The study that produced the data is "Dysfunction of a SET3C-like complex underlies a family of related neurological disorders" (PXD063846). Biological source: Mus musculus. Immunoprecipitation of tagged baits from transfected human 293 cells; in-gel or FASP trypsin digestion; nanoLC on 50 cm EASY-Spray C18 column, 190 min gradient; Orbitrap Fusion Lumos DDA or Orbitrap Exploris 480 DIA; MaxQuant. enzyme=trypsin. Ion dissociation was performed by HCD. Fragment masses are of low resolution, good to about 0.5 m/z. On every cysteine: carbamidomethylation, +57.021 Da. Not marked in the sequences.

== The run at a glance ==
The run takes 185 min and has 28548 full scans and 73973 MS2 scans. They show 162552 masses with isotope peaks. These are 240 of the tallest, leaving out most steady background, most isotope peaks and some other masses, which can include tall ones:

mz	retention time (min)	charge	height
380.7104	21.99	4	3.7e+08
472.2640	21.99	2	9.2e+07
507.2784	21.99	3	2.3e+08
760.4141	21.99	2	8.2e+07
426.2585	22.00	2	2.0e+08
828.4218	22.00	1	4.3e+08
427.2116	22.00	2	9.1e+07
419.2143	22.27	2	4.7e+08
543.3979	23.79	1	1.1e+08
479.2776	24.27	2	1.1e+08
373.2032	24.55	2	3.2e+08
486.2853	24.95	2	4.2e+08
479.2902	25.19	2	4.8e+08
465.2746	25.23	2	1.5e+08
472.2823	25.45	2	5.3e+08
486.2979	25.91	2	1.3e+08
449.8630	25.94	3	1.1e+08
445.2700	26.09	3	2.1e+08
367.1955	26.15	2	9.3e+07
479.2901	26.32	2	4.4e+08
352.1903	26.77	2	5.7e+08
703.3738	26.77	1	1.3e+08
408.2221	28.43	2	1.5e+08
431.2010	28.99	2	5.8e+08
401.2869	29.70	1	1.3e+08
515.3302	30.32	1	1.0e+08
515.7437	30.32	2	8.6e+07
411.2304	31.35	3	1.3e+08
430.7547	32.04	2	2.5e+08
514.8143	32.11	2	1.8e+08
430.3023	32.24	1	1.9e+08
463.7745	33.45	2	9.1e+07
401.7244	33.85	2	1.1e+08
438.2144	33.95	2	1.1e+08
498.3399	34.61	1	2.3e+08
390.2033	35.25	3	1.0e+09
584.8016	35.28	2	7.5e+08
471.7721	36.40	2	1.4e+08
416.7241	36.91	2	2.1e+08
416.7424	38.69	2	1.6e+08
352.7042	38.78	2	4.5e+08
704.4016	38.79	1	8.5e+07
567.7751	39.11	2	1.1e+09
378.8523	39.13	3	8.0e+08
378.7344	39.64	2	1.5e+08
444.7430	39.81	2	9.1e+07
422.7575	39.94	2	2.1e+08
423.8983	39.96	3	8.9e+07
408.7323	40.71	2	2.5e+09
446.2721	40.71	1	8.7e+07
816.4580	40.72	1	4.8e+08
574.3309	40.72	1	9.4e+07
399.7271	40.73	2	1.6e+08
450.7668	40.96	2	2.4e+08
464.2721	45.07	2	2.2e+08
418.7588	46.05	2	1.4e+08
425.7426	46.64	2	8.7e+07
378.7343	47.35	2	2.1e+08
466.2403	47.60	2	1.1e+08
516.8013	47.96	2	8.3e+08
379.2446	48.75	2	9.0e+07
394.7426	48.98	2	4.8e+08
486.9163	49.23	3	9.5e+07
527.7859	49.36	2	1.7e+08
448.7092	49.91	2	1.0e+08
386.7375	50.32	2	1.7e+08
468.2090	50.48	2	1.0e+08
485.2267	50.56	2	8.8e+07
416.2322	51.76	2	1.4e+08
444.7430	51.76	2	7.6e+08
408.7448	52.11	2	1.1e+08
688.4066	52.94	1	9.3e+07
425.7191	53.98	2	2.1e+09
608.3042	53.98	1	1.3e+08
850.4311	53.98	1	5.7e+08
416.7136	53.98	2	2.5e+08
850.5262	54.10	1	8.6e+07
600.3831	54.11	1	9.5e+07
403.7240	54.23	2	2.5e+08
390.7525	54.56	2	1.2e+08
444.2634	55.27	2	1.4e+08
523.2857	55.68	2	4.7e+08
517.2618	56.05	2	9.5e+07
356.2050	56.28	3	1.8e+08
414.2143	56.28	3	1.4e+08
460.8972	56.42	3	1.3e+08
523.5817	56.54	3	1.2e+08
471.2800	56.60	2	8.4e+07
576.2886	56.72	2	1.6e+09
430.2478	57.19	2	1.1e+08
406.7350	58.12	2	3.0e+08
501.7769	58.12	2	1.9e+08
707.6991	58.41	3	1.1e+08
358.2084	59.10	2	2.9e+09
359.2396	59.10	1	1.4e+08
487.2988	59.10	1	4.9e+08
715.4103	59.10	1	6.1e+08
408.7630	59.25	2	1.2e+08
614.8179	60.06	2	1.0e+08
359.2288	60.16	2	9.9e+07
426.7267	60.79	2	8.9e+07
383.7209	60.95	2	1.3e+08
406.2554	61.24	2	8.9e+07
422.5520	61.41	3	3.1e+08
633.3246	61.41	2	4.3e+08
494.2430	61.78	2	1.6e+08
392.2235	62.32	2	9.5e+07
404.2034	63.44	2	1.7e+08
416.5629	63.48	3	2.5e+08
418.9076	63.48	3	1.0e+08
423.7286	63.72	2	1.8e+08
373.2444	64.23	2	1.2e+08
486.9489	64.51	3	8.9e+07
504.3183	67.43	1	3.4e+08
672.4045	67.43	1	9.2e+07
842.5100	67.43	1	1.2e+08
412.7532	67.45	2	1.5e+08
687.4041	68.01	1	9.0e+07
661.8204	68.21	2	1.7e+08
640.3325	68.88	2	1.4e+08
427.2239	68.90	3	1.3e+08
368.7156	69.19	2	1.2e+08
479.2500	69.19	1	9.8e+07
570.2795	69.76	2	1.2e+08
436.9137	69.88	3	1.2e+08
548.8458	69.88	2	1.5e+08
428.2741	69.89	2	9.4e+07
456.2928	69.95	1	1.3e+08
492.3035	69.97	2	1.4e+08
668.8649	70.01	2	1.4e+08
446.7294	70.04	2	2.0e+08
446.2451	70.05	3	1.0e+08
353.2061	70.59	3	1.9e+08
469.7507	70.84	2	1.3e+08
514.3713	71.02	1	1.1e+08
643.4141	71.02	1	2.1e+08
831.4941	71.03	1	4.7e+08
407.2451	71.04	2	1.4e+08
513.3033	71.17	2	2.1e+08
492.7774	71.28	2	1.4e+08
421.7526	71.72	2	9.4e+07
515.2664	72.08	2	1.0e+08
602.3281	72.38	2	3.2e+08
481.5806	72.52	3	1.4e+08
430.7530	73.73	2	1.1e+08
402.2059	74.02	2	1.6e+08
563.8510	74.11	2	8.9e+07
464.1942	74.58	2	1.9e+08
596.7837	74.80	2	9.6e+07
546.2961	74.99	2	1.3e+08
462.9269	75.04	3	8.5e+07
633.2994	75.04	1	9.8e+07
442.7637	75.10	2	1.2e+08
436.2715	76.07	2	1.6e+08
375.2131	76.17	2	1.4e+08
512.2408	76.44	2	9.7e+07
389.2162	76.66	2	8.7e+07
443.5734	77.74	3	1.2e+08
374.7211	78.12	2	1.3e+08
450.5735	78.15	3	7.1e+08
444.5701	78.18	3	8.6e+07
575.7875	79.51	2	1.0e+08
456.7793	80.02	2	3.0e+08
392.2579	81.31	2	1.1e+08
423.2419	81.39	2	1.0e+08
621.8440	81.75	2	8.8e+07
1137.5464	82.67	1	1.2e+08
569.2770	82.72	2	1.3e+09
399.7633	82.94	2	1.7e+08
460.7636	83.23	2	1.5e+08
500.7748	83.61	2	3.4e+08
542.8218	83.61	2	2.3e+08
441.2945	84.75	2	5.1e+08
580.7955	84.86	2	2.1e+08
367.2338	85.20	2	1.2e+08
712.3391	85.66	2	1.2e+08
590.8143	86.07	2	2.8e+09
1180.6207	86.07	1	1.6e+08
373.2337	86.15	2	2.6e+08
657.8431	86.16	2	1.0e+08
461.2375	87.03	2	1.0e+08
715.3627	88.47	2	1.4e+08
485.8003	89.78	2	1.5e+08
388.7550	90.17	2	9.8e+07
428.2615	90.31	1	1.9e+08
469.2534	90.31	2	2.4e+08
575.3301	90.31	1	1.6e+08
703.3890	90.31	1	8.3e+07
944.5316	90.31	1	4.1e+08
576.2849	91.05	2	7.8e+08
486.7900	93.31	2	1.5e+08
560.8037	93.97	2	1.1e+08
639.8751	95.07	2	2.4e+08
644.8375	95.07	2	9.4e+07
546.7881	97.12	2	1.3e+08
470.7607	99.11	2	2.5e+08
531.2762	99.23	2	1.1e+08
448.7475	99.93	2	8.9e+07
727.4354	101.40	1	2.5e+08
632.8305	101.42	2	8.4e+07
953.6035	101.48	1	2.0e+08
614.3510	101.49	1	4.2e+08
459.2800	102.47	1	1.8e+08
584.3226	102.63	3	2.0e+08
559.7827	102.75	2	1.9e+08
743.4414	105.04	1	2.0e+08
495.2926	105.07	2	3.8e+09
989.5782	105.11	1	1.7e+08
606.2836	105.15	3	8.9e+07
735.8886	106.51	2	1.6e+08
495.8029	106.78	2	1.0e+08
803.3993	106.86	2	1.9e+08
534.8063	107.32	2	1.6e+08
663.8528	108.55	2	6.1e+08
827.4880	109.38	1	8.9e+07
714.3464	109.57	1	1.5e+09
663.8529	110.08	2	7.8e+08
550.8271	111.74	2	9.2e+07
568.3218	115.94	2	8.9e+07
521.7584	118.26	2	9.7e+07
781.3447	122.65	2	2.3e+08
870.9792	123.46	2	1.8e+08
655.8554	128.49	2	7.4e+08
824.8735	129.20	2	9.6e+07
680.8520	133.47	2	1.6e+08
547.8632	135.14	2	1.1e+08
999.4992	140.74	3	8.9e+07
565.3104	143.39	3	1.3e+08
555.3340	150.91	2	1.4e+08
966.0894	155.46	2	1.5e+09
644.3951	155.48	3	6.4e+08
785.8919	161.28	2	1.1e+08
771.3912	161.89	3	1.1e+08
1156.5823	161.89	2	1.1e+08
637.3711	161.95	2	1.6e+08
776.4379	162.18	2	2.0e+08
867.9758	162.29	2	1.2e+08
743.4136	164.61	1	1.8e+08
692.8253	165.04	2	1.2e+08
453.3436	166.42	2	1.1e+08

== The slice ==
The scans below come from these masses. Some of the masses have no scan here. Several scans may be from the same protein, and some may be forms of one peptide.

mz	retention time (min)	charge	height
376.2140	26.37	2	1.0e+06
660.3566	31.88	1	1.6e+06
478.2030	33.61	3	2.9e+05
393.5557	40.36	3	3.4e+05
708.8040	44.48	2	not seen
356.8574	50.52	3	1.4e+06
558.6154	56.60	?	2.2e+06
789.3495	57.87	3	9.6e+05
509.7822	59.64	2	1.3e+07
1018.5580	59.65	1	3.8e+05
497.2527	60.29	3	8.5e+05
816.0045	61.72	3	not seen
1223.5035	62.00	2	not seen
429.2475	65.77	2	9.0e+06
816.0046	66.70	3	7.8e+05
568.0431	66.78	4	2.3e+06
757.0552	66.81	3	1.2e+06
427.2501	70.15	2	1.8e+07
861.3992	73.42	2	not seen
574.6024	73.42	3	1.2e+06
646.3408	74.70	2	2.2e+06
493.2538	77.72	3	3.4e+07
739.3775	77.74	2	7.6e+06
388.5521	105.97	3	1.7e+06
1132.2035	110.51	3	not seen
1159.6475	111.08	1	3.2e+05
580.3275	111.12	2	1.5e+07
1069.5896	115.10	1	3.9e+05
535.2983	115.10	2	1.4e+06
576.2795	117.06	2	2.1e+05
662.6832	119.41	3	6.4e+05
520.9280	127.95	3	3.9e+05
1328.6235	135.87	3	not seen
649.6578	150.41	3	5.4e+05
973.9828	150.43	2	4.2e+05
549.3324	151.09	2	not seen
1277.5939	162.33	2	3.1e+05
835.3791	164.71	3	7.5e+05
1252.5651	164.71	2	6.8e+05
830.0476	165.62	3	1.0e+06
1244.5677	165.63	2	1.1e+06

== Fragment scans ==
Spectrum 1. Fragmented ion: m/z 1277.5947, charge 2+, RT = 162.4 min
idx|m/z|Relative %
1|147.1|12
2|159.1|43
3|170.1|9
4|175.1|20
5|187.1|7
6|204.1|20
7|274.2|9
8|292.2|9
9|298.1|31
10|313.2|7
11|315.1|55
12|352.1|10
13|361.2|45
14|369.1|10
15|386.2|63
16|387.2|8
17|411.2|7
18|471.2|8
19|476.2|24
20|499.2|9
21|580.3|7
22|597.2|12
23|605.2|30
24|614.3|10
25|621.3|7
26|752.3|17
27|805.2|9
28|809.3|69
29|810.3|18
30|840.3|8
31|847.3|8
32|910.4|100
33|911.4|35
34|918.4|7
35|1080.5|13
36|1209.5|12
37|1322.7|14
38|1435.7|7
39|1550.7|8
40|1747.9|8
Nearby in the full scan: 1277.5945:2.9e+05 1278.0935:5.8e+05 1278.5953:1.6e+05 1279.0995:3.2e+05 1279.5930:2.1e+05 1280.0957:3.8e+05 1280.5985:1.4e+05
Marked peaks: y1 at 175.1, y2 at 274.2, y3 at 361.2, y4 at 476.2, y5 at 605.2, y6 at 752.3, y7 at 809.3, y8 at 910.4, y10 at 1080.5, y11 at 1209.5, y12 at 1322.7, y13 at 1435.7, y14 at 1550.7, b2 at 315.1, b3 at 386.2, b4 at 499.2, b5 at 614.3, b2-NH3 at 298.1, b3-NH3 at 369.1, b5-NH3 at 597.2, b7-NH3 at 840.3, a4 at 471.2, b3 13C at 387.2, y7 13C at 810.3, y8 13C at 911.4
Putative peptide: WQALDENM[+15.9949]DLLEGITGFEDSVR
ID confidence: 99%
Next best: none close
From: Eukaryotic translation initiation factor 3 subunit K (Eif3k, Q9DBZ5)

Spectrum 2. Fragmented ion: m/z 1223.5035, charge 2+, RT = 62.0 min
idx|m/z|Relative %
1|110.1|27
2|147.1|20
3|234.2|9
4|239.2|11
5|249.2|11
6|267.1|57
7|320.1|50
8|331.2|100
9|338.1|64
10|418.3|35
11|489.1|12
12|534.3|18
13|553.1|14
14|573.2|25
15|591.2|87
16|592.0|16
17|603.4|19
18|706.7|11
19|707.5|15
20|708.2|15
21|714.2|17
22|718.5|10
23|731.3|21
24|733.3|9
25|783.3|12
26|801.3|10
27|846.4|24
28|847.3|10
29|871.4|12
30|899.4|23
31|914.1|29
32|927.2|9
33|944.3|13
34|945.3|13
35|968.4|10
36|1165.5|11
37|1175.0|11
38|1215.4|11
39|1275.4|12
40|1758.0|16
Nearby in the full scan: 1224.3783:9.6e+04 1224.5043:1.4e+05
Marked peaks: y1 at 147.1, y2 at 234.2, y3 at 331.2, y4 at 418.3, y5 at 489.1, y6 at 603.4, y8 at 846.4, y12 at 1275.4, b2 at 267.1, b3 at 338.1, b8 at 899.4, y18-H3PO4(2+) at 914.1, b2-H2O at 249.2, b3-H2O at 320.1, b6-H3PO4 at 591.2, b9-H2O at 968.4, a2 at 239.2, a8 at 871.4, y7 or y14(2+) at 731.3, b8-H3PO4 or b15(2+) at 801.3, y8 13C at 847.3
Putative peptide: HEAPSS[+79.9663]PLSGQPCGDDQNASPSK
ID confidence: 45%
Next best: HEAPSS[+79.9663]PISGQPCGDDQNASPSK (45%); HEAPS[+79.9663]SPLSGQPCGDDQNASPSK (5%)

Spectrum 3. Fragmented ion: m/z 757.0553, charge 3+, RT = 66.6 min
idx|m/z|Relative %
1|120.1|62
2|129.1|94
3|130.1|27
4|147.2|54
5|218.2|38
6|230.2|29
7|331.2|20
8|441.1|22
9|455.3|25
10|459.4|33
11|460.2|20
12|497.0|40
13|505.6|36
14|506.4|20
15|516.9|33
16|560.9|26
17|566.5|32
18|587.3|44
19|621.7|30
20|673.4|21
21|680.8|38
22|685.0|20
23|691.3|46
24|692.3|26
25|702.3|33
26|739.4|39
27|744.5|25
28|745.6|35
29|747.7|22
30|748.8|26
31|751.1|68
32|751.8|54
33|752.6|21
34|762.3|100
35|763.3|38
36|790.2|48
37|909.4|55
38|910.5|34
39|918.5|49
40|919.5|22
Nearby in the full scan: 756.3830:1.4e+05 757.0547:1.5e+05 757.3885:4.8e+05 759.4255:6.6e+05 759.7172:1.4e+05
Marked peaks: y1 at 147.2, y2 at 218.2, y3 at 331.2, y5 at 459.4, y6 at 587.3, y7 at 702.3, y9 at 918.5, y10(2+) at 516.9, y11(2+) at 566.5, y15(2+) at 790.2, b2 at 230.2, b6 at 691.3, b7 at 762.3, b8 at 909.4, b8(2+) at 455.3, b19(3+) at 685.0, y1-H2O at 129.1, b6-H2O at 673.4, b7-H2O at 744.5, b10-H2O(2+) at 560.9, y13(2+) or y19(3+) at 680.8, prec-H2O(3+) at 751.1, imm F at 120.1, b6 13C at 692.3, b7 13C at 763.3, b8 13C at 910.5, y9 13C at 919.5
Putative peptide: KTCTTVAFTQVNSEDKGALAK
ID confidence: 99%
Next best: none close
From: Large ribosomal subunit protein eL8 (Rpl7a, P12970)

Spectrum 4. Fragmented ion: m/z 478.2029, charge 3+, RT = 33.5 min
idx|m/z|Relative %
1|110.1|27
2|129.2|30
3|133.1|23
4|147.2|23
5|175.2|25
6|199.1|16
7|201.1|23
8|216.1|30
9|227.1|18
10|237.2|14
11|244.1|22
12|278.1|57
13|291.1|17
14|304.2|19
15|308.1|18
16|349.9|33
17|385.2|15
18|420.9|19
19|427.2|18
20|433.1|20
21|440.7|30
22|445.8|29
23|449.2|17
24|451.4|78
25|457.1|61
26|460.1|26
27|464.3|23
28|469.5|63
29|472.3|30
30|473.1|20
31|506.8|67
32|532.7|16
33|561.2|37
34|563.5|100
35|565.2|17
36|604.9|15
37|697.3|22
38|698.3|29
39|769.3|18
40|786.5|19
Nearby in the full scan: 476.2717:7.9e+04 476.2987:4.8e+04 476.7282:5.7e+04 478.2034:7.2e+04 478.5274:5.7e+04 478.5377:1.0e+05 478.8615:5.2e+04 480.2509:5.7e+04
Marked peaks: y1 at 175.2, y2 at 304.2, y3 at 433.1, y4 at 561.2, y5 at 698.3, y5(2+) at 349.9, y6 at 769.3, y6(2+) at 385.2, y7(2+) at 449.2, y8(2+) at 506.8, y9(2+) at 563.5, b2 at 308.1, b9(2+) at 565.2, a1 at 133.1, prec-H2O(3+) at 472.3, imm H at 110.1
Putative peptide: CM[+15.9949]IDQAHQEER
ID confidence: 99%
Next best: none close
From: Eukaryotic translation initiation factor 3 subunit K (Eif3k, Q9DBZ5)

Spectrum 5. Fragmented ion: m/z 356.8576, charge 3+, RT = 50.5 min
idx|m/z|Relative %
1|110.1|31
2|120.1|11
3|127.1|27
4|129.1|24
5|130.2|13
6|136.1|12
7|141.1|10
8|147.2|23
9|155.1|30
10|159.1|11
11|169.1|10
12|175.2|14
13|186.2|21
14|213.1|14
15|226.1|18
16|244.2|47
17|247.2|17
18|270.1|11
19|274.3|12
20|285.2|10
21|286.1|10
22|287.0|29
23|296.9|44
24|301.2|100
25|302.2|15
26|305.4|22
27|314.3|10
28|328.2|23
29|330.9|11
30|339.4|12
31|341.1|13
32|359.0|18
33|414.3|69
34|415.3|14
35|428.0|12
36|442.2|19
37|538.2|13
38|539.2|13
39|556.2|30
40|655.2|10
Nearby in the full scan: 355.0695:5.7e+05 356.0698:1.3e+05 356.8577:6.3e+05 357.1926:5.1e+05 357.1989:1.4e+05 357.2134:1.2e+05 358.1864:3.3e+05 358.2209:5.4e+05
Marked peaks: y1 at 147.2, y2 at 244.2, y3 at 301.2, y4 at 414.3, y6(2+) at 314.3, b4 at 442.2, b5 at 556.2, b6 at 655.2, y1-H2O at 129.1, y2-H2O at 226.1, b5-H2O at 538.2, b2 or b6(2+) at 328.2, imm H at 110.1, y4 13C at 415.3
Putative peptide: HW[+3.9949]GGNVLGPK
ID confidence: 85%
Next best: none close
From: Large ribosomal subunit protein eL8 (Rpl7a, P12970)

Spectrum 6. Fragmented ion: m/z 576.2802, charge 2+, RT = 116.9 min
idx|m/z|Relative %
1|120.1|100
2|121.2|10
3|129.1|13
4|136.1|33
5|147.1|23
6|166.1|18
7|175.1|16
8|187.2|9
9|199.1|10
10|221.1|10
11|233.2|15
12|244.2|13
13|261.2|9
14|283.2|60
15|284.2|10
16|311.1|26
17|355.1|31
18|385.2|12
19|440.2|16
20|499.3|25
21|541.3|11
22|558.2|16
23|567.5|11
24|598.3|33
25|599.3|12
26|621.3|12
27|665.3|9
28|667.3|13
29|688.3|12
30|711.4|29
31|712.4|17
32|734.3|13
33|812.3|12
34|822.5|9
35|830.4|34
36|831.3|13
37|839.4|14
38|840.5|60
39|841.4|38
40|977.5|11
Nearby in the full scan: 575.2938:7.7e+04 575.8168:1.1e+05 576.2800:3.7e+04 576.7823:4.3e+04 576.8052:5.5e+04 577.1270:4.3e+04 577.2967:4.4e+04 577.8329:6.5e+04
Marked peaks: none made
Putative peptide: no peptide assigned

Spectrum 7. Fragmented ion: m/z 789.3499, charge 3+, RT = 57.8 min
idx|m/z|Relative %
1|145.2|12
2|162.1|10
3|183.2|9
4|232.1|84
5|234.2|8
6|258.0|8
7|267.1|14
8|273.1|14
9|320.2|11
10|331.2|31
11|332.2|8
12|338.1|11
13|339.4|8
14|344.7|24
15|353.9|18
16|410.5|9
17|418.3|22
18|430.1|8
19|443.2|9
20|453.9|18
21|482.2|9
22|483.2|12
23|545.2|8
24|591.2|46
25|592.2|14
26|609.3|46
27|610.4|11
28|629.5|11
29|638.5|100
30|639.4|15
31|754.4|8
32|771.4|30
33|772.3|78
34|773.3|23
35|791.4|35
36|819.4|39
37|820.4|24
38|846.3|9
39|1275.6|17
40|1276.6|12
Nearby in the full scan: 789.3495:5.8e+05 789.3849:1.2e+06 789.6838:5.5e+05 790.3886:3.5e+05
Marked peaks: y2 at 234.2, y3 at 331.2, y4 at 418.3, y8 at 846.3, y12 at 1275.6, y12(2+) at 638.5, b2 at 267.1, b3 at 338.1, b6 at 609.3, b7(2+) at 353.9, b8 at 819.4, b8(2+) at 410.5, b9(2+) at 453.9, b10(2+) at 482.2, y12-H2O(2+) at 629.5, b3-H2O at 320.2, b6-H2O at 591.2, a8 at 791.4, b6-H2O 13C at 592.2, b6 13C at 610.4, b8 13C at 820.4, y12 13C at 1276.6
Putative peptide: HEAPSSPLSGQPCGDDQNASPSK
ID confidence: 50%
Next best: HEAPSSPISGQPCGDDQNASPSK (50%)
The sequence fits with Ile and with Leu.

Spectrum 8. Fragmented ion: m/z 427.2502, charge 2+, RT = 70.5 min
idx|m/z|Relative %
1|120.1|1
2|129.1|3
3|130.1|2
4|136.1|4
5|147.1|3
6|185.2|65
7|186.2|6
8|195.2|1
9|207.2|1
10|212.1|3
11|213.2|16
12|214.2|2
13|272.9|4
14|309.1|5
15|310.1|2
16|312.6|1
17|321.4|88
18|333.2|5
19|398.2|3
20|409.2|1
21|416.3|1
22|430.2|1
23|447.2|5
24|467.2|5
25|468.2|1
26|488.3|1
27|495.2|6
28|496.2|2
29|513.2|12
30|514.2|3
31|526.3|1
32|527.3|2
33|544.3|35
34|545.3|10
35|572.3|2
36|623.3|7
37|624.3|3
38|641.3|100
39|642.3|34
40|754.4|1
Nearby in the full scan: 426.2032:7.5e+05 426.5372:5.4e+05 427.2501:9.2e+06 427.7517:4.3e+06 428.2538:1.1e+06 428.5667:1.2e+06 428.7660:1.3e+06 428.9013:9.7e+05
Marked peaks: y1 at 147.1, y2 at 333.2, y3 at 447.2, y4 at 544.3, y4(2+) at 272.9, y5 at 641.3, y5(2+) at 321.4, b2 at 213.2, y1-H2O at 129.1, y5-H2O at 623.3, a2 at 185.2, y4 13C at 545.3, y5 13C at 642.3
Putative peptide: VLPPNWK
ID confidence: 99%
Next best: none close
From: Small ribosomal subunit protein uS15 (Rps13, P62301) (or a close relative)

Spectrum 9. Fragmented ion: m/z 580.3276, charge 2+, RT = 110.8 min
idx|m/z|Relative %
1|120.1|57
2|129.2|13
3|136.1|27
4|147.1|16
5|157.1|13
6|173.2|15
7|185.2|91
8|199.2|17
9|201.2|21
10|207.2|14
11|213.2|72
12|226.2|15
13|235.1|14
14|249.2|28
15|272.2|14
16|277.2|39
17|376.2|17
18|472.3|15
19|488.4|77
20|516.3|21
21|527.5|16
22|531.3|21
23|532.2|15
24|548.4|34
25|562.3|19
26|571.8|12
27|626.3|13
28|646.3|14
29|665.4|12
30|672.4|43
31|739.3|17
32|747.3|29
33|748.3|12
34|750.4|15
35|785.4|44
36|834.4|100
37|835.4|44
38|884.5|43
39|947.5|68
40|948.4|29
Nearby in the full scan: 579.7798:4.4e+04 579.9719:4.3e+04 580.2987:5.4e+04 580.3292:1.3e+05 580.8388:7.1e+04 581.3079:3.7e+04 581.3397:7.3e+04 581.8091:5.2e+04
Marked peaks: y4 at 531.3, y5 at 646.3, y6 at 747.3, y7 at 834.4, y8 at 947.5, b2 at 213.2, y1-H2O at 157.1, a2 at 185.2, y6 13C at 748.3, y7 13C at 835.4, y8 13C at 948.4
Putative peptide: VLISTDVWAR
ID confidence: 99%
Next best: none close
From: Eukaryotic initiation factor 4A-III (Eif4a3, Q91VC3)

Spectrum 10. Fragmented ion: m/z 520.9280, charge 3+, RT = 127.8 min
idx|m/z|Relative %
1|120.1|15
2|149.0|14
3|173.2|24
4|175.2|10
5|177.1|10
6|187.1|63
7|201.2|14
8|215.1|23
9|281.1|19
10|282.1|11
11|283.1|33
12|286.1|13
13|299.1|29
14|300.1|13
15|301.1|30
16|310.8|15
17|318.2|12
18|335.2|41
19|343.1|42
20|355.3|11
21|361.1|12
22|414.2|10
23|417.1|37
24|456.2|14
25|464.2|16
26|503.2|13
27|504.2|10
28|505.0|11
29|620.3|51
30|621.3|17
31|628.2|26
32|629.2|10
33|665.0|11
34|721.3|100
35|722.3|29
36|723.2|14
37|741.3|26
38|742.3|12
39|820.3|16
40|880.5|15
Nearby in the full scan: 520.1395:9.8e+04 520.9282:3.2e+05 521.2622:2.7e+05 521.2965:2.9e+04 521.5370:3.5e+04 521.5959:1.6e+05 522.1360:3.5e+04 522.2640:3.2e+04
Marked peaks: y1 at 175.2, y2 at 335.2, y3 at 464.2, y5 at 620.3, y5(2+) at 310.8, y6 at 721.3, y7 at 820.3, b2 at 215.1, b3 at 343.1, b4 at 456.2, b6 at 628.2, b7 at 741.3, y4-H2O at 503.2, y12-H2O(2+) at 665.0, a2 at 187.1, y5 13C at 621.3, b6 13C at 629.2, y6 13C at 722.3, b7 13C at 742.3
Putative peptide: DVQIGDIVTVGECR
ID confidence: 99%
Next best: none close
From: Small ribosomal subunit protein uS17 (Rps11, P62281)

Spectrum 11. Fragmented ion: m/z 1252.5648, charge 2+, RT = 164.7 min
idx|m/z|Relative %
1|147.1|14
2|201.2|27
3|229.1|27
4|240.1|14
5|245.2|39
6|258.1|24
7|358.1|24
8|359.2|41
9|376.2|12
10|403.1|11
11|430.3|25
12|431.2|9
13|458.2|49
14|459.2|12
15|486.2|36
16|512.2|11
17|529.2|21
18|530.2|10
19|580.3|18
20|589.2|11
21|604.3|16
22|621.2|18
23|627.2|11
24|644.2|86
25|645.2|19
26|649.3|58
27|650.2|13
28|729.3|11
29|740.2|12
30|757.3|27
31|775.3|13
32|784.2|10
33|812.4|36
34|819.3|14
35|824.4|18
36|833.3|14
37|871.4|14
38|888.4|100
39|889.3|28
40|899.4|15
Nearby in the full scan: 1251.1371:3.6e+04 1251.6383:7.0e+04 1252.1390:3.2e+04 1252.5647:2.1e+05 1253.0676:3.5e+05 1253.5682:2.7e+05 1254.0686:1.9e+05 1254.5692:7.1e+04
Marked peaks: y2 at 245.2, y4 at 431.2, y6 at 644.2, y8 at 888.4, b2 at 229.1, b3 at 358.1, b4 at 486.2, b5 at 649.3, b6 at 812.4, b7 at 899.4, a2 at 201.2, a4 at 458.2, a5 at 621.2, a7 at 871.4, y6 13C at 645.2, b5 13C at 650.2, y8 13C at 889.3
Putative peptide: DIEQYYSTQIDEMPM[+15.9949]NVADLI
ID confidence: 95%
Next best: none close
From: Eukaryotic initiation factor 4A-III (Eif4a3, Q91VC3)

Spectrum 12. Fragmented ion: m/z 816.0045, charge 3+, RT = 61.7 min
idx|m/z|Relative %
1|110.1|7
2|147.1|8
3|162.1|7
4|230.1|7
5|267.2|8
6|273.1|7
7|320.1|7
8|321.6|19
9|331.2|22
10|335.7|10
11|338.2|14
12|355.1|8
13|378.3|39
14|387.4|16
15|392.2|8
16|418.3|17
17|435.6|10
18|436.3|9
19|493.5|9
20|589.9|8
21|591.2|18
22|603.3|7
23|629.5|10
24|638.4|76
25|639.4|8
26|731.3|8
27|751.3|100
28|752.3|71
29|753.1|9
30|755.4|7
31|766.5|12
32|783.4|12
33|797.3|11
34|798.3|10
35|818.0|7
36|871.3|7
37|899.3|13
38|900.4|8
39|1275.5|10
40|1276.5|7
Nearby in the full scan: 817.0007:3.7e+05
Marked peaks: y1 at 147.1, y3 at 331.2, y4 at 418.3, y6 at 603.3, y11(2+) at 589.9, y12 at 1275.5, y12(2+) at 638.4, b2 at 267.2, b3 at 338.2, b8 at 899.3, y12-H2O(2+) at 629.5, b3-H2O at 320.1, b6-H3PO4 at 591.2, y7 or y14(2+) at 731.3, prec-H3PO4(3+) at 783.4, b8 13C at 900.4, y12 13C at 1276.5
Putative peptide: HEAPSS[+79.9663]PLSGQPCGDDQNASPSK
ID confidence: 40%
Next best: HEAPSS[+79.9663]PISGQPCGDDQNASPSK (40%); HEAPS[+79.9663]SPLSGQPCGDDQNASPSK (10%)

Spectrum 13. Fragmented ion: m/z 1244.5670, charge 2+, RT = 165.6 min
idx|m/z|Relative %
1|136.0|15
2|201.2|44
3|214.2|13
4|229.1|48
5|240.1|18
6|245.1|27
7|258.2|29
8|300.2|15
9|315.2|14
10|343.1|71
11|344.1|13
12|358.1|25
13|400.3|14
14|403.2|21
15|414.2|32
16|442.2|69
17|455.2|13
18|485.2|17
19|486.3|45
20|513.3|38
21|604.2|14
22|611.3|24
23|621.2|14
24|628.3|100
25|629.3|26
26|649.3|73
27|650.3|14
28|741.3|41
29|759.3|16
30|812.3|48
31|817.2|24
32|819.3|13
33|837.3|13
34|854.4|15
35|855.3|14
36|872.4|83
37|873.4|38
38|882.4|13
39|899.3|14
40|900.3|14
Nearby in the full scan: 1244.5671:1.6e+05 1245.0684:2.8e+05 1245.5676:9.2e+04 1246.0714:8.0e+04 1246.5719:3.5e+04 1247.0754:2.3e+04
Relative to scan 11, the neutral mass is about 16.00 Da lighter. Shared peaks include that scan's b2, b3, b4, b5, b6, b7 and y2. Moved by the same mass: that scan's y8 to 872.4.
Marked peaks: y2 at 245.1, y8 at 872.4, b2 at 229.1, b3 at 358.1, b4 at 486.3, b5 at 649.3, b6 at 812.3, b7 at 899.3, y8-H2O at 854.4, b7-NH3 at 882.4, a2 at 201.2, a5 at 621.2, imm Y at 136.0, b5 13C at 650.3, y8 13C at 873.4
Putative peptide: DIEQYYSTQIDEMPMNVADLI
ID confidence: 90%
Next best: none close
From: Eukaryotic initiation factor 4A-III (Eif4a3, Q91VC3)

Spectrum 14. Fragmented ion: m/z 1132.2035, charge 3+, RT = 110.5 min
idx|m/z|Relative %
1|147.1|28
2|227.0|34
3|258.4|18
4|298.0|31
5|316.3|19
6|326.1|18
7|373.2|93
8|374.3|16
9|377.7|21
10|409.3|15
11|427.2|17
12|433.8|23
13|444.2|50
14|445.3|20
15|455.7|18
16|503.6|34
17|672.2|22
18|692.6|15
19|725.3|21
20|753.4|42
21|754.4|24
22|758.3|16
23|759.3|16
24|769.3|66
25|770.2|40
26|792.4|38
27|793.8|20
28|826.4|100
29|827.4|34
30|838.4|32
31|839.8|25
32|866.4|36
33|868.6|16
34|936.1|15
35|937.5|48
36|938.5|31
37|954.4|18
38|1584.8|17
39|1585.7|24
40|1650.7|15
Marked peaks: y1 at 147.1, y6(2+) at 377.7, b5-H2O at 672.2
Putative peptide: LERCMSIVTSM[+15.9949]TAGVSEREANDALNAYVCK isolated at M+3
ID confidence: 15%
Next best: INSRPPNSAQMYNFTSFTVSLNELESGMEK isolated at M+3 (10%); LERCM[+15.9949]SIVTSMTAGVSEREANDALNAYVCK isolated at M+3 (5%)
From: Integrator complex subunit 3 (Ints3, Q7TPD0), if the peptide is right

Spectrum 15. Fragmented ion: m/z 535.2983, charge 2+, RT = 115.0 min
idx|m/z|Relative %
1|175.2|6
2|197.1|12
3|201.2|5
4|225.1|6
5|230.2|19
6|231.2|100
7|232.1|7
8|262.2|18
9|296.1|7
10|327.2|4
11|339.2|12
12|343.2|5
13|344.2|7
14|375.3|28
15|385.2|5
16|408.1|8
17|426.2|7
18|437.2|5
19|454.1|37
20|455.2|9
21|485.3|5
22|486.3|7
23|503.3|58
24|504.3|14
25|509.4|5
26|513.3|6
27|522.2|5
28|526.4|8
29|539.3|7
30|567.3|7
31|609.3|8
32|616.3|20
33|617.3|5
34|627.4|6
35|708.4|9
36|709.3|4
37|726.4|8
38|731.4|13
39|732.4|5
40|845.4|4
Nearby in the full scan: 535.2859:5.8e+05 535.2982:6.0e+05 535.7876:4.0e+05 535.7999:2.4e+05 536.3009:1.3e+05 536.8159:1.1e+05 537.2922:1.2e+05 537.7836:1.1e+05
Marked peaks: y3 at 375.3, y4 at 503.3, y5 at 616.3, y6 at 731.4, b3 at 339.2, b4 at 454.1, b5 at 567.3, y4-H2O at 485.3, y4-NH3 at 486.3, b2-NH3 at 225.1, b4-NH3 at 437.2, a4 at 426.2, a5 at 539.3, prec-H2O(2+) at 526.4, b4 13C at 455.2, y4 13C at 504.3, y5 13C at 617.3, y6 13C at 732.4
Putative peptide: QLPDLQDLK
ID confidence: 99%
Next best: none close
From: Carbohydrate sulfotransferase 15 (Chst15, Q91XQ5)

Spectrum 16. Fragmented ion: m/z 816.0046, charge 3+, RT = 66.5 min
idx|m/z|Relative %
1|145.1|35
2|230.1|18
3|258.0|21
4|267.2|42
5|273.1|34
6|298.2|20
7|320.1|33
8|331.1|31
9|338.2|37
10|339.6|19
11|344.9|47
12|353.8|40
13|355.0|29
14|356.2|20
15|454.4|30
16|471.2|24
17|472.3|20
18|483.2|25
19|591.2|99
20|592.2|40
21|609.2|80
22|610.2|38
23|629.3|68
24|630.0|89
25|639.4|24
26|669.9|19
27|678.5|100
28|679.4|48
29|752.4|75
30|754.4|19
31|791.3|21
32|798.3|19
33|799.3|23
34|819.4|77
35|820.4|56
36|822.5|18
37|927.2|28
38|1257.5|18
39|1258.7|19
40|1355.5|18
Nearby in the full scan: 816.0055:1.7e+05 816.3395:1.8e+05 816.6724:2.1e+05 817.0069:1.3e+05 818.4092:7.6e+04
Marked peaks: y3 at 331.1, y11 at 1258.7, y11(2+) at 630.0, y12 at 1355.5, y12(2+) at 678.5, b2 at 267.2, b3 at 338.2, b6 at 609.2, b7(2+) at 353.8, b8 at 819.4, y5-H3PO4 at 471.2, y12-H3PO4 at 1257.5, b3-H2O at 320.1, b6-H2O at 591.2, a8 at 791.3, b6-H2O 13C at 592.2, b6 13C at 610.2
Putative peptide: HEAPSSPLSGQPCGDDQNAS[+79.9663]PSK
ID confidence: 45%
Next best: HEAPSSPISGQPCGDDQNAS[+79.9663]PSK (45%)
The sequence fits with Ile and with Leu.

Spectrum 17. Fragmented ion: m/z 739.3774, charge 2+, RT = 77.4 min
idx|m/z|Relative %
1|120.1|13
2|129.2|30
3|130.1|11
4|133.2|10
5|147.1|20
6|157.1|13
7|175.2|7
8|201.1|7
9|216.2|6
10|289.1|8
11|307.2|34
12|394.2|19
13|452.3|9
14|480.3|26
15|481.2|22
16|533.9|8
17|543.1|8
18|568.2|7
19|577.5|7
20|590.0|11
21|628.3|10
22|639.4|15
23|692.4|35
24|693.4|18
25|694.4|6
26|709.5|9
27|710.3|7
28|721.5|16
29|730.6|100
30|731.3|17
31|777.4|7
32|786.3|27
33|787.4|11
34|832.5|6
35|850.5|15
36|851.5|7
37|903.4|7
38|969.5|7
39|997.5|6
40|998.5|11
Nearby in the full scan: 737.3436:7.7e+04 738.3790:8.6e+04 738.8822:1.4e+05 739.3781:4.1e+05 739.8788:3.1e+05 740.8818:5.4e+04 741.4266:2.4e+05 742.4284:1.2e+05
Marked peaks: y1 at 147.1, y2 at 307.2, y3 at 394.2, y4 at 481.2, y5 at 628.3, y7 at 786.3, y9 at 998.5, b4 at 480.3, b5 at 577.5, b6 at 692.4, b8 at 850.5, b9 at 997.5, b10(2+) at 543.1, y2-H2O at 289.1, b8-H2O at 832.5, a1 at 129.2, a4 at 452.3, a9 at 969.5, prec-H2O(2+) at 730.6, imm F at 120.1, b6 13C at 693.4, y7 13C at 787.4, b8 13C at 851.5
Putative peptide: RPLLPDGTFSSCK
ID confidence: 99%
Next best: none close

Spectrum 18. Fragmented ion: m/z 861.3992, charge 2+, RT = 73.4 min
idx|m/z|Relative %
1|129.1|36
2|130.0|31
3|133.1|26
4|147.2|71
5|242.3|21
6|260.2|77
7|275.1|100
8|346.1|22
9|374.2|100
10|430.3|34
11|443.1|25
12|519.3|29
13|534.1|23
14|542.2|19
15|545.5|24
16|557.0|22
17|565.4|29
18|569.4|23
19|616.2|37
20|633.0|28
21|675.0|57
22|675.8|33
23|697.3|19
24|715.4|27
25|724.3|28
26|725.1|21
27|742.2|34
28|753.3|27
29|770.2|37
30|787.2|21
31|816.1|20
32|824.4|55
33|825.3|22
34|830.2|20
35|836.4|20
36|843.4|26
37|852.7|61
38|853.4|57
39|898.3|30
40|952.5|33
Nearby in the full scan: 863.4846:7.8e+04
Marked peaks: y1 at 147.2, y2 at 260.2, y4 at 430.3, y7 at 824.4, y8 at 952.5, y9(2+) at 545.5, y11(2+) at 675.0, y12(2+) at 724.3, b2 at 275.1, b3 at 374.2, b4 at 534.1, b5 at 633.0, b6 at 770.2, b7 at 898.3, b9(2+) at 565.4, y1-H2O at 129.1, y2-H2O at 242.3, b5-NH3 at 616.2, a1 at 133.1, a3 at 346.1, a6 at 742.2, y6 or b6-NH3 at 753.3, prec-H2O(2+) at 852.7, y7 13C at 825.3
Putative peptide: CNVCVHQACYGILK
ID confidence: 99%
Next best: none close

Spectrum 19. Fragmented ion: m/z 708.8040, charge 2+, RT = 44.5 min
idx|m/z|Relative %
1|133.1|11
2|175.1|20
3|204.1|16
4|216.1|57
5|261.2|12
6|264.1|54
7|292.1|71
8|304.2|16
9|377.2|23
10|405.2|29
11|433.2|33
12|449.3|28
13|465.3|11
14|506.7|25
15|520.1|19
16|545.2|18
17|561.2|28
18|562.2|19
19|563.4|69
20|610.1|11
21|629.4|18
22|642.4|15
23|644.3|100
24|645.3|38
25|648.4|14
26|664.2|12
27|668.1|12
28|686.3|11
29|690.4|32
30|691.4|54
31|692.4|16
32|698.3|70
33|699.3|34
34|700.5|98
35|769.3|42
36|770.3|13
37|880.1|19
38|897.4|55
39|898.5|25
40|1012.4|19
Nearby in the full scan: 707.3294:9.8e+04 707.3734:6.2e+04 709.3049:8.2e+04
Compared with scan 4, the neutral mass is about 15.99 Da lighter. The peaks in common include scan 4's y2, y3, y4, y5, y6, y7(2+), y8(2+) and y9(2+). Moved by the same mass: scan 4's b2 to 292.1.
Marked peaks: y1 at 175.1, y2 at 304.2, y3 at 433.2, y4 at 561.2, y5 at 698.3, y6 at 769.3, y7 at 897.4, y7(2+) at 449.3, y8 at 1012.4, y8(2+) at 506.7, y9(2+) at 563.4, b2 at 292.1, b3 at 405.2, b4 at 520.1, a1 at 133.1, a2 at 264.1, a3 at 377.2, y5 13C at 699.3, y6 13C at 770.3, y7 13C at 898.5
Putative peptide: CMIDQAHQEER
ID confidence: 99%
Next best: none close
From: Eukaryotic translation initiation factor 3 subunit K (Eif3k, Q9DBZ5)

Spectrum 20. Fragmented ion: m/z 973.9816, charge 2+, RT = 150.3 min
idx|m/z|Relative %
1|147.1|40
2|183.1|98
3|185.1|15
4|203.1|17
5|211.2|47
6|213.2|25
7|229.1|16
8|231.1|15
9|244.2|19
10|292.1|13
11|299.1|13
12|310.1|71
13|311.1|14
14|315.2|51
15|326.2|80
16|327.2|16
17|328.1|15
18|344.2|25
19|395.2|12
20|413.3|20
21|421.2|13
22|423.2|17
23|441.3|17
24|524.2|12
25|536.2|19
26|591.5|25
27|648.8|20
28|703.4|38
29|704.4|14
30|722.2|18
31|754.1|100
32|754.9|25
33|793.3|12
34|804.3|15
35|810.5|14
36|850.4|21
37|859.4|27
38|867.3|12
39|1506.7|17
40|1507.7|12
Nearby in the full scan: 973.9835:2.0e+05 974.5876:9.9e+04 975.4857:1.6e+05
Marked peaks: y1 at 147.1, y3 at 315.2, y6 at 703.4, y7 at 850.4, y10(2+) at 591.5, y11(2+) at 648.8, y13 at 1506.7, y13(2+) at 754.1, y14(2+) at 810.5, b2 at 231.1, b3 at 328.1, b4 at 441.3, b2-H2O at 213.2, b3-H2O at 310.1, b4-H2O at 423.2, a2 at 203.1, a4 at 413.3, y6 13C at 704.4, y13 13C at 1507.7
Putative peptide: ETPLPIDPSM[+15.9949]FPTW[+3.9949]PAK
ID confidence: 85%
Next best: none close

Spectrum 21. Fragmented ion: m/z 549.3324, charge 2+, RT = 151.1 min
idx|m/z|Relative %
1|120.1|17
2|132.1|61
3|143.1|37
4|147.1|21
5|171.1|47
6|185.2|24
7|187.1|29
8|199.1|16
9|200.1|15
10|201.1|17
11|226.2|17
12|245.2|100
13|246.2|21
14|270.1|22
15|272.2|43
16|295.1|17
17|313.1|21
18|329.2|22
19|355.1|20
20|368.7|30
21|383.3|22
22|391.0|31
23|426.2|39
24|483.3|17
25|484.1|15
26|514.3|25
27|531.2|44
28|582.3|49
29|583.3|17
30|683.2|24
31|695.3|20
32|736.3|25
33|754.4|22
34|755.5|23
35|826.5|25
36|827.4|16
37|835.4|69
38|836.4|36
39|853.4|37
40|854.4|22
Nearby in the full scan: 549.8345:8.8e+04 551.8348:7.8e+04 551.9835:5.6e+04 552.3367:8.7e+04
Marked peaks: y1 at 132.1, y2 at 245.2, y5 at 514.3, y8 at 826.5, b2 at 171.1, b3 at 272.2, b8 at 754.4, b9 at 853.4, y4-H2O at 383.3, b8-H2O at 736.3, b9-H2O at 835.4, a2 at 143.1, y8 13C at 827.4, b9-H2O 13C at 836.4, b9 13C at 854.4
Putative peptide: GLTPSQIGVIL
ID confidence: 99%
Next best: none close
From: Small ribosomal subunit protein uS15 (Rps13, P62301)

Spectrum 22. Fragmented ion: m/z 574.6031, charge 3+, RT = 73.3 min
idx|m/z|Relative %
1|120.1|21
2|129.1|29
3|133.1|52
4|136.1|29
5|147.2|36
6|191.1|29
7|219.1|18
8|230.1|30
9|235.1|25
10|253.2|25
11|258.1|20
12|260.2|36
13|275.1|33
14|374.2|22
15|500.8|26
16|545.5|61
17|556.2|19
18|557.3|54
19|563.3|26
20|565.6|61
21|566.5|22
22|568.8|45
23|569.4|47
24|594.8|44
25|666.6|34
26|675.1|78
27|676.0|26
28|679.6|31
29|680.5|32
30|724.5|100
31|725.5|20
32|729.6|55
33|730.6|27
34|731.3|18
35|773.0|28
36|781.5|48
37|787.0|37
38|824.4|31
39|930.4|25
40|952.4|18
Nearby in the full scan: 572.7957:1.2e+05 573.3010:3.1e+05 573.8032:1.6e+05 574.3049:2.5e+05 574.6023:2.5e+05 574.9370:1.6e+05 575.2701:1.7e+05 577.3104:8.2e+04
The same neutral mass as scan 18, at another charge and at about the same time. Recurring here: that scan's b9(2+), y1, y2, y7, y8, y9(2+), y11(2+) and y12(2+).
Marked peaks: y1 at 147.2, y2 at 260.2, y7 at 824.4, y8 at 952.4, y9(2+) at 545.5, y10(2+) at 594.8, y11(2+) at 675.1, y12(2+) at 724.5, y13(2+) at 781.5, b2 at 275.1, b3 at 374.2, b9(2+) at 565.6, y1-H2O at 129.1, b2-NH3 at 258.1, b9-H2O(2+) at 556.2, a1 at 133.1, prec-H2O(3+) at 568.8, imm Y at 136.1
Putative peptide: CNVCVHQACYGILK
ID confidence: 99%
Next best: none close

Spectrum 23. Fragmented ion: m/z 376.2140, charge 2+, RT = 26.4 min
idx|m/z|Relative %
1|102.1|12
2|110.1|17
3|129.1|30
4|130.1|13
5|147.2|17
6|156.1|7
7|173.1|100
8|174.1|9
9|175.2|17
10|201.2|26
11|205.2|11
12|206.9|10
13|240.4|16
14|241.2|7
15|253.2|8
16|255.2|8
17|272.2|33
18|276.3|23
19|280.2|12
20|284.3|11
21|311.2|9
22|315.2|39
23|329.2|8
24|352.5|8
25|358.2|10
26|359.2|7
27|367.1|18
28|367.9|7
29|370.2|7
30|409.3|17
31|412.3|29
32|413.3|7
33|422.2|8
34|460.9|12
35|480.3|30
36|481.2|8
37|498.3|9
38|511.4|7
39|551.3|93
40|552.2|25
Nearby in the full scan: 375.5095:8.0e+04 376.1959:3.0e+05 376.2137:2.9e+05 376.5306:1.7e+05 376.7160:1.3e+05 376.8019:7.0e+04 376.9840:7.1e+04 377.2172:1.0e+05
Marked peaks: y1 at 175.2, y3 at 409.3, y5 at 551.3, y5(2+) at 276.3, b2 at 201.2, a2 at 173.1, a4 at 315.2, y2 or b3 at 272.2, y4 or b5 at 480.3, imm H at 110.1, y5 13C at 552.2
Putative peptide: SLAAHPR
ID confidence: 98%
Next best: none close

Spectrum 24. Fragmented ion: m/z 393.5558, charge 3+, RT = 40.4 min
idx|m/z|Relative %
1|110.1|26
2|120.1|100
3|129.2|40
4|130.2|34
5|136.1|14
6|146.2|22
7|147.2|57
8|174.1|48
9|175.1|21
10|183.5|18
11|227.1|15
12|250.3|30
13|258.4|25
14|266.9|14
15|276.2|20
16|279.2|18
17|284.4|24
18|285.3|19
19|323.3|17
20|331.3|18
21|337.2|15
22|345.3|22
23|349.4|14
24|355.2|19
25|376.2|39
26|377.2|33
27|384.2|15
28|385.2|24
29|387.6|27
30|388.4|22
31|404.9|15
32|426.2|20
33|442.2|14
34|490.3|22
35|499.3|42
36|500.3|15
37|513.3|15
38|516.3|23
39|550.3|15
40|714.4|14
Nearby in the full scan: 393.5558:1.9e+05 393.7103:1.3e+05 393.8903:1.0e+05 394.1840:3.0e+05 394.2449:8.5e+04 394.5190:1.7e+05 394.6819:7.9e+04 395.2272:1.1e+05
Marked peaks: y1 at 147.2, y2 at 276.2, y3 at 377.2, y4 at 490.3, b3 at 384.2, b4 at 499.3, b4(2+) at 250.3, b5(2+) at 345.3, a1 or y1-H2O at 129.2, prec-H2O(3+) at 387.6, b4 13C at 500.3
Putative peptide: RKVDW[+3.9949]LTEK
ID confidence: 90%
Next best: none close
From: Eukaryotic initiation factor 4A-III (Eif4a3, Q91VC3) (or a close relative)

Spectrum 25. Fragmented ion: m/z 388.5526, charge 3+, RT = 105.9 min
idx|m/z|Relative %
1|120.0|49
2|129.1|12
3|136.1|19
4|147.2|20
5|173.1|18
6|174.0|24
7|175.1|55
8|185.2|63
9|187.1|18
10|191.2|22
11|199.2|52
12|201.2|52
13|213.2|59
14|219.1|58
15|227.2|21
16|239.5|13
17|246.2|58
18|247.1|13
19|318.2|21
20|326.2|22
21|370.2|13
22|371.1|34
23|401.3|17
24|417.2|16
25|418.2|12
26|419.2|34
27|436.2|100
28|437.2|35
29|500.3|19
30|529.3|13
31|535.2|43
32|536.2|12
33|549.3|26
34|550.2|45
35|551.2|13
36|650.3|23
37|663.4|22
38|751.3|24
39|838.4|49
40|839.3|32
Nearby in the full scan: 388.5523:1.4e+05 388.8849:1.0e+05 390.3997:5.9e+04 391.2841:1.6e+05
Against scan 9, the neutral mass is about 4.00 Da heavier. The peaks in common include that scan's b2. Shifted by that mass: that scan's y4 to 535.2, y5 to 650.3, y6 to 751.3, y7 to 838.4.
Marked peaks: y1 at 175.1, y2 at 246.2, y3 at 436.2, y4 at 535.2, y5 at 650.3, y6 at 751.3, y7 at 838.4, b2 at 213.2, b3 at 326.2, a2 at 185.2, y3 13C at 437.2, y4 13C at 536.2, y7 13C at 839.3
Putative peptide: VLISTDVW[+3.9949]AR
ID confidence: 90%
Next best: none close
From: Eukaryotic initiation factor 4A-III (Eif4a3, Q91VC3)

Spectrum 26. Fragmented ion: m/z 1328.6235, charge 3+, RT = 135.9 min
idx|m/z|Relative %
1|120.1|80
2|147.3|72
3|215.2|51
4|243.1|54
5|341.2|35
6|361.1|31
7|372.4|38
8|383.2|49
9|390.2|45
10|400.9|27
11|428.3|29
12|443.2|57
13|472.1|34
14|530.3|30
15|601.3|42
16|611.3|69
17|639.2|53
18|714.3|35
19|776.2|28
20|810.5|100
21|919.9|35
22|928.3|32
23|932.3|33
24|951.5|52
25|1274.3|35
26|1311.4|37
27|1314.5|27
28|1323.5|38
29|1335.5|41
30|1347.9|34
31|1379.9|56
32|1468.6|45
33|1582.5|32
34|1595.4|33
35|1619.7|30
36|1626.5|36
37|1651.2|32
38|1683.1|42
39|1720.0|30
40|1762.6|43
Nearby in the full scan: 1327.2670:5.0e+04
Marked peaks: none made
Putative peptide: no confident match

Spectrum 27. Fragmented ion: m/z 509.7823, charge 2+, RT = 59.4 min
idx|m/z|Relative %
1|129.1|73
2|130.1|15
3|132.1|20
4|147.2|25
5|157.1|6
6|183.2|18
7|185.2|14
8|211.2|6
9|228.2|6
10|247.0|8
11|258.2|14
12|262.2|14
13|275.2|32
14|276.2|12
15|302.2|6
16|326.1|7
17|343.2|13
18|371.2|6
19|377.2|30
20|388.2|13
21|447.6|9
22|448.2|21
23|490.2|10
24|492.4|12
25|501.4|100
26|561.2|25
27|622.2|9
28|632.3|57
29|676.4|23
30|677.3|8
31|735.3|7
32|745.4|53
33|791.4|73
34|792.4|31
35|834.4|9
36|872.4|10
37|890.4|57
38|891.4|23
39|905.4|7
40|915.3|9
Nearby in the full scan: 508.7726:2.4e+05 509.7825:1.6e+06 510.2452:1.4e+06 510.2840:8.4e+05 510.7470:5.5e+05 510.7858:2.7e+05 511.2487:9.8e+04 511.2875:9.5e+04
Relative to scan 24, this peptide measures about 160.10 Da lighter. Shared peaks include scan 24's y1, y3 and y4.
Marked peaks: y1 at 147.2, y3 at 377.2, y4 at 490.2, y5 at 676.4, y6 at 791.4, y7 at 890.4, b2 at 228.2, b3 at 343.2, b7 at 872.4, y1-H2O at 129.1, y2-H2O at 258.2, b2-NH3 at 211.2, b3-NH3 at 326.1, y5 13C at 677.3, y6 13C at 792.4, y7 13C at 891.4
Putative peptide: KVDWLTEK
ID confidence: 99%
Next best: none close
From: Eukaryotic initiation factor 4A-III (Eif4a3, Q91VC3) (or a close relative)

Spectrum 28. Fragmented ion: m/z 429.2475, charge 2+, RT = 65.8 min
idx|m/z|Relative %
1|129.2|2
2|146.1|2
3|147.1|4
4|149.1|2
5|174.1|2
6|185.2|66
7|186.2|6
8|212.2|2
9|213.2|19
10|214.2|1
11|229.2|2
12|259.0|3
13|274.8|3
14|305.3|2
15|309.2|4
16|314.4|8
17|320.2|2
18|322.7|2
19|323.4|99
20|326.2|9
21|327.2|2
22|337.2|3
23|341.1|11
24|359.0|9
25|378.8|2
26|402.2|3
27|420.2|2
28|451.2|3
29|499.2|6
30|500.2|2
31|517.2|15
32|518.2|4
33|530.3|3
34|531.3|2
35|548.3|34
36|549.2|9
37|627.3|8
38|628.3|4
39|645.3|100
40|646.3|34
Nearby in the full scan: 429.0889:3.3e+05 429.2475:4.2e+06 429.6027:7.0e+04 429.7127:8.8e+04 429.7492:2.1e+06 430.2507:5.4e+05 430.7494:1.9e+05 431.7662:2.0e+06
Compared with scan 8, this peptide measures about 3.99 Da heavier. Shared peaks include scan 8's b2 and y1. Moved by the same mass, divided by the ion's charge: scan 8's y2 to 337.2, y3 to 451.2, y4 to 548.3, y4(2+) to 274.8, y5 to 645.3.
Marked peaks: y1 at 147.1, y2 at 337.2, y3 at 451.2, y4 at 548.3, y4(2+) at 274.8, y5 at 645.3, y5(2+) at 323.4, b2 at 213.2, y1-H2O at 129.2, y2-NH3 at 320.2, y4-H2O at 530.3, y5-H2O at 627.3, a2 at 185.2, y4 13C at 549.2, y5 13C at 646.3
Putative peptide: VLPPNW[+3.9949]K
ID confidence: 90%
Next best: none close
From: Small ribosomal subunit protein uS15 (Rps13, P62301) (or a close relative)

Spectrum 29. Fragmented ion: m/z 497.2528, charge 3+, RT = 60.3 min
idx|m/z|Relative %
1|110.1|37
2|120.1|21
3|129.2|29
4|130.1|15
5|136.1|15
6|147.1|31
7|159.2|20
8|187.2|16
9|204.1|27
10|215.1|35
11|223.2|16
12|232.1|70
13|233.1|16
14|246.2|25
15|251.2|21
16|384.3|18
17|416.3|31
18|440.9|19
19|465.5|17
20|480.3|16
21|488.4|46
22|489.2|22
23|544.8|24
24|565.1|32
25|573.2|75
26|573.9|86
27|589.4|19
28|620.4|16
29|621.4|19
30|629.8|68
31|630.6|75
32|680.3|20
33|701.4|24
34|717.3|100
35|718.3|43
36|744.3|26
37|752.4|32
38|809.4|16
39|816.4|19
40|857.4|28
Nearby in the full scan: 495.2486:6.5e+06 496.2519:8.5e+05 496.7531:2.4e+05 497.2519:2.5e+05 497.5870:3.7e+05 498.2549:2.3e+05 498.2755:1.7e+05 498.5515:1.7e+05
Marked peaks: y1 at 147.1, y3 at 416.3, y6 at 717.3, y7 at 816.4, y10(2+) at 544.8, y11(2+) at 573.2, y12(2+) at 629.8, b2 at 232.1, b10(2+) at 480.3, y1-H2O at 129.2, b4-H2O at 384.3, a2 at 204.1, y6 13C at 718.3
Putative peptide: ACIGGTNVGEDIRK
ID confidence: 99%
Next best: none close
From: Eukaryotic initiation factor 4A-III (Eif4a3, Q91VC3)

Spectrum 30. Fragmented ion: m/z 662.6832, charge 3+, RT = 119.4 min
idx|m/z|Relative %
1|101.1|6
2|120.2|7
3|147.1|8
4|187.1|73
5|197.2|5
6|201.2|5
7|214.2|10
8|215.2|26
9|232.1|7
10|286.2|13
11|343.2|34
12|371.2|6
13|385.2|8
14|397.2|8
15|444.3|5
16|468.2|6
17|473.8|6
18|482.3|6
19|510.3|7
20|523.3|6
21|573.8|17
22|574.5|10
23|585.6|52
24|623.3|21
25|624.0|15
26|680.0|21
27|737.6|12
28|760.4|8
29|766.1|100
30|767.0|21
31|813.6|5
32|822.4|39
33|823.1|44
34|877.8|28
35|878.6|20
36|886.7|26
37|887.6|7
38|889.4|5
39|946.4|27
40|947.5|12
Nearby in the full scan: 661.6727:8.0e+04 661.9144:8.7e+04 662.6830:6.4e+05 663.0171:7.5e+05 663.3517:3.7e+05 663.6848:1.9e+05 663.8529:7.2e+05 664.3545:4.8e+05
Compared with scan 10, the neutral mass is about 425.27 Da heavier. The peaks in common include scan 10's b2 and b3. Moved by the same mass, divided by the ion's charge: scan 10's y2 to 760.4 (y6 here), y3 to 889.4 (y7 here), y5(2+) to 523.3 (y9(2+) here).
Marked peaks: y1 at 147.1, y4 at 444.3, y6 at 760.4, y7 at 889.4, y8 at 946.4, y8(2+) at 473.8, y9(2+) at 523.3, y10(2+) at 573.8, y11(2+) at 623.3, y12(2+) at 680.0, y13(2+) at 737.6, y14(2+) at 766.1, y15(2+) at 822.4, y16(2+) at 886.7, b2 at 215.2, b3 at 343.2, b7(2+) at 371.2, y15-H2O(2+) at 813.6, b2-H2O at 197.2, a2 at 187.1, y8 13C at 947.5
Putative peptide: DVQIGDIVTVGECRPLSK
ID confidence: 99%
Next best: none close
From: Small ribosomal subunit protein uS17 (Rps11, P62281)

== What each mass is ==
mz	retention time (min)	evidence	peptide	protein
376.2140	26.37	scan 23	SLAAHPR	-
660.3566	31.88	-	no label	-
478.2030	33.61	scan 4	CM[+15.9949]IDQAHQEER	Eif3k
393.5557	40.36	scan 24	RKVDW[+3.9949]LTEK	Eif4a3 (or a close relative)
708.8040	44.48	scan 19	CMIDQAHQEER	Eif3k
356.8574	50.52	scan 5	HW[+3.9949]GGNVLGPK	Rpl7a
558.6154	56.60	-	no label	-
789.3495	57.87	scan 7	HEAPSSPLSGQPCGDDQNASPSK (I or L uncertain)	-
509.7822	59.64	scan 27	KVDWLTEK	Eif4a3 (or a close relative)
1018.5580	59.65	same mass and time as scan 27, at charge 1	KVDWLTEK	Eif4a3 (or a close relative)
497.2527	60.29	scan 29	ACIGGTNVGEDIRK	Eif4a3
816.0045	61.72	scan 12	HEAPSS[+79.9663]PLSGQPCGDDQNASPSK (site uncertain)	-
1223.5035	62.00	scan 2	HEAPSS[+79.9663]PLSGQPCGDDQNASPSK (site uncertain)	-
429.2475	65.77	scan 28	VLPPNW[+3.9949]K	Rps13 (or a close relative)
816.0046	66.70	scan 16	HEAPSSPLSGQPCGDDQNAS[+79.9663]PSK (I or L uncertain)	-
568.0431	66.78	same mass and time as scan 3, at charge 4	KTCTTVAFTQVNSEDKGALAK	Rpl7a
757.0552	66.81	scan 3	KTCTTVAFTQVNSEDKGALAK	Rpl7a
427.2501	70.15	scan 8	VLPPNWK	Rps13 (or a close relative)
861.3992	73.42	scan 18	CNVCVHQACYGILK	-
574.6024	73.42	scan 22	CNVCVHQACYGILK	-
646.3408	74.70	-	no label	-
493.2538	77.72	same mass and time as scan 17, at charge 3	RPLLPDGTFSSCK	-
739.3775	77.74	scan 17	RPLLPDGTFSSCK	-
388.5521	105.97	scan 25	VLISTDVW[+3.9949]AR	Eif4a3
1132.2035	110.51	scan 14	LERCMSIVTSM[+15.9949]TAGVSEREANDALNAYVCK isolated at M+3 (only a guess)	Ints3, if the peptide is right
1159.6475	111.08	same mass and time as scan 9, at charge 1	VLISTDVWAR	Eif4a3
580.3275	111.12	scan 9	VLISTDVWAR	Eif4a3
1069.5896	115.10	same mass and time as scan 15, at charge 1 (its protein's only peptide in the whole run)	QLPDLQDLK	Chst15 (rests on one peptide)
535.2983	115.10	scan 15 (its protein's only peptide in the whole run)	QLPDLQDLK	Chst15 (rests on one peptide)
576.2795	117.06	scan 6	no label	-
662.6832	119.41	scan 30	DVQIGDIVTVGECRPLSK	Rps11
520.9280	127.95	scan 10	DVQIGDIVTVGECR	Rps11
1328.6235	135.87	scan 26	no label	-
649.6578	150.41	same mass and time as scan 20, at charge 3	ETPLPIDPSM[+15.9949]FPTW[+3.9949]PAK	-
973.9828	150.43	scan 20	ETPLPIDPSM[+15.9949]FPTW[+3.9949]PAK	-
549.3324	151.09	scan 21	GLTPSQIGVIL	Rps13
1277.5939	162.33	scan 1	WQALDENM[+15.9949]DLLEGITGFEDSVR	Eif3k
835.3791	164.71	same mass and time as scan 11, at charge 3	DIEQYYSTQIDEMPM[+15.9949]NVADLI	Eif4a3
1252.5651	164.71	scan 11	DIEQYYSTQIDEMPM[+15.9949]NVADLI	Eif4a3
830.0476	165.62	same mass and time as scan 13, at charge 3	DIEQYYSTQIDEMPMNVADLI	Eif4a3
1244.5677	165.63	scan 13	DIEQYYSTQIDEMPMNVADLI	Eif4a3

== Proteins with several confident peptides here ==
- Scans 1, 4 and 19: 2 peptides of Eukaryotic translation initiation factor 3 subunit K (Eif3k, Q9DBZ5). These scans cover residues 87-97 and 118-139 of its 218 residues.
- Scans 3 and 5: 2 peptides of Large ribosomal subunit protein eL8 (Rpl7a, P12970). These scans cover residues 197-217 and 236-245 of its 266 residues.
- Scans 8, 21 and 28: 2 peptides of Small ribosomal subunit protein uS15 (Rps13, P62301). These scans cover residues 44-54 and 134-140 of its 151 residues. 1 of the peptides could also come from a close relative.
- Scans 9, 11, 13, 24, 25, 27 and 29: 5 peptides of Eukaryotic initiation factor 4A-III (Eif4a3, Q91VC3). These scans cover residues 139-152, 288-296, 330-339 and 391-411 of its 411 residues. 2 of the peptides could also come from a close relative.
- Scans 10 and 30: 2 peptides of Small ribosomal subunit protein uS17 (Rps11, P62281). These scans cover residues 119-136 of its 158 residues.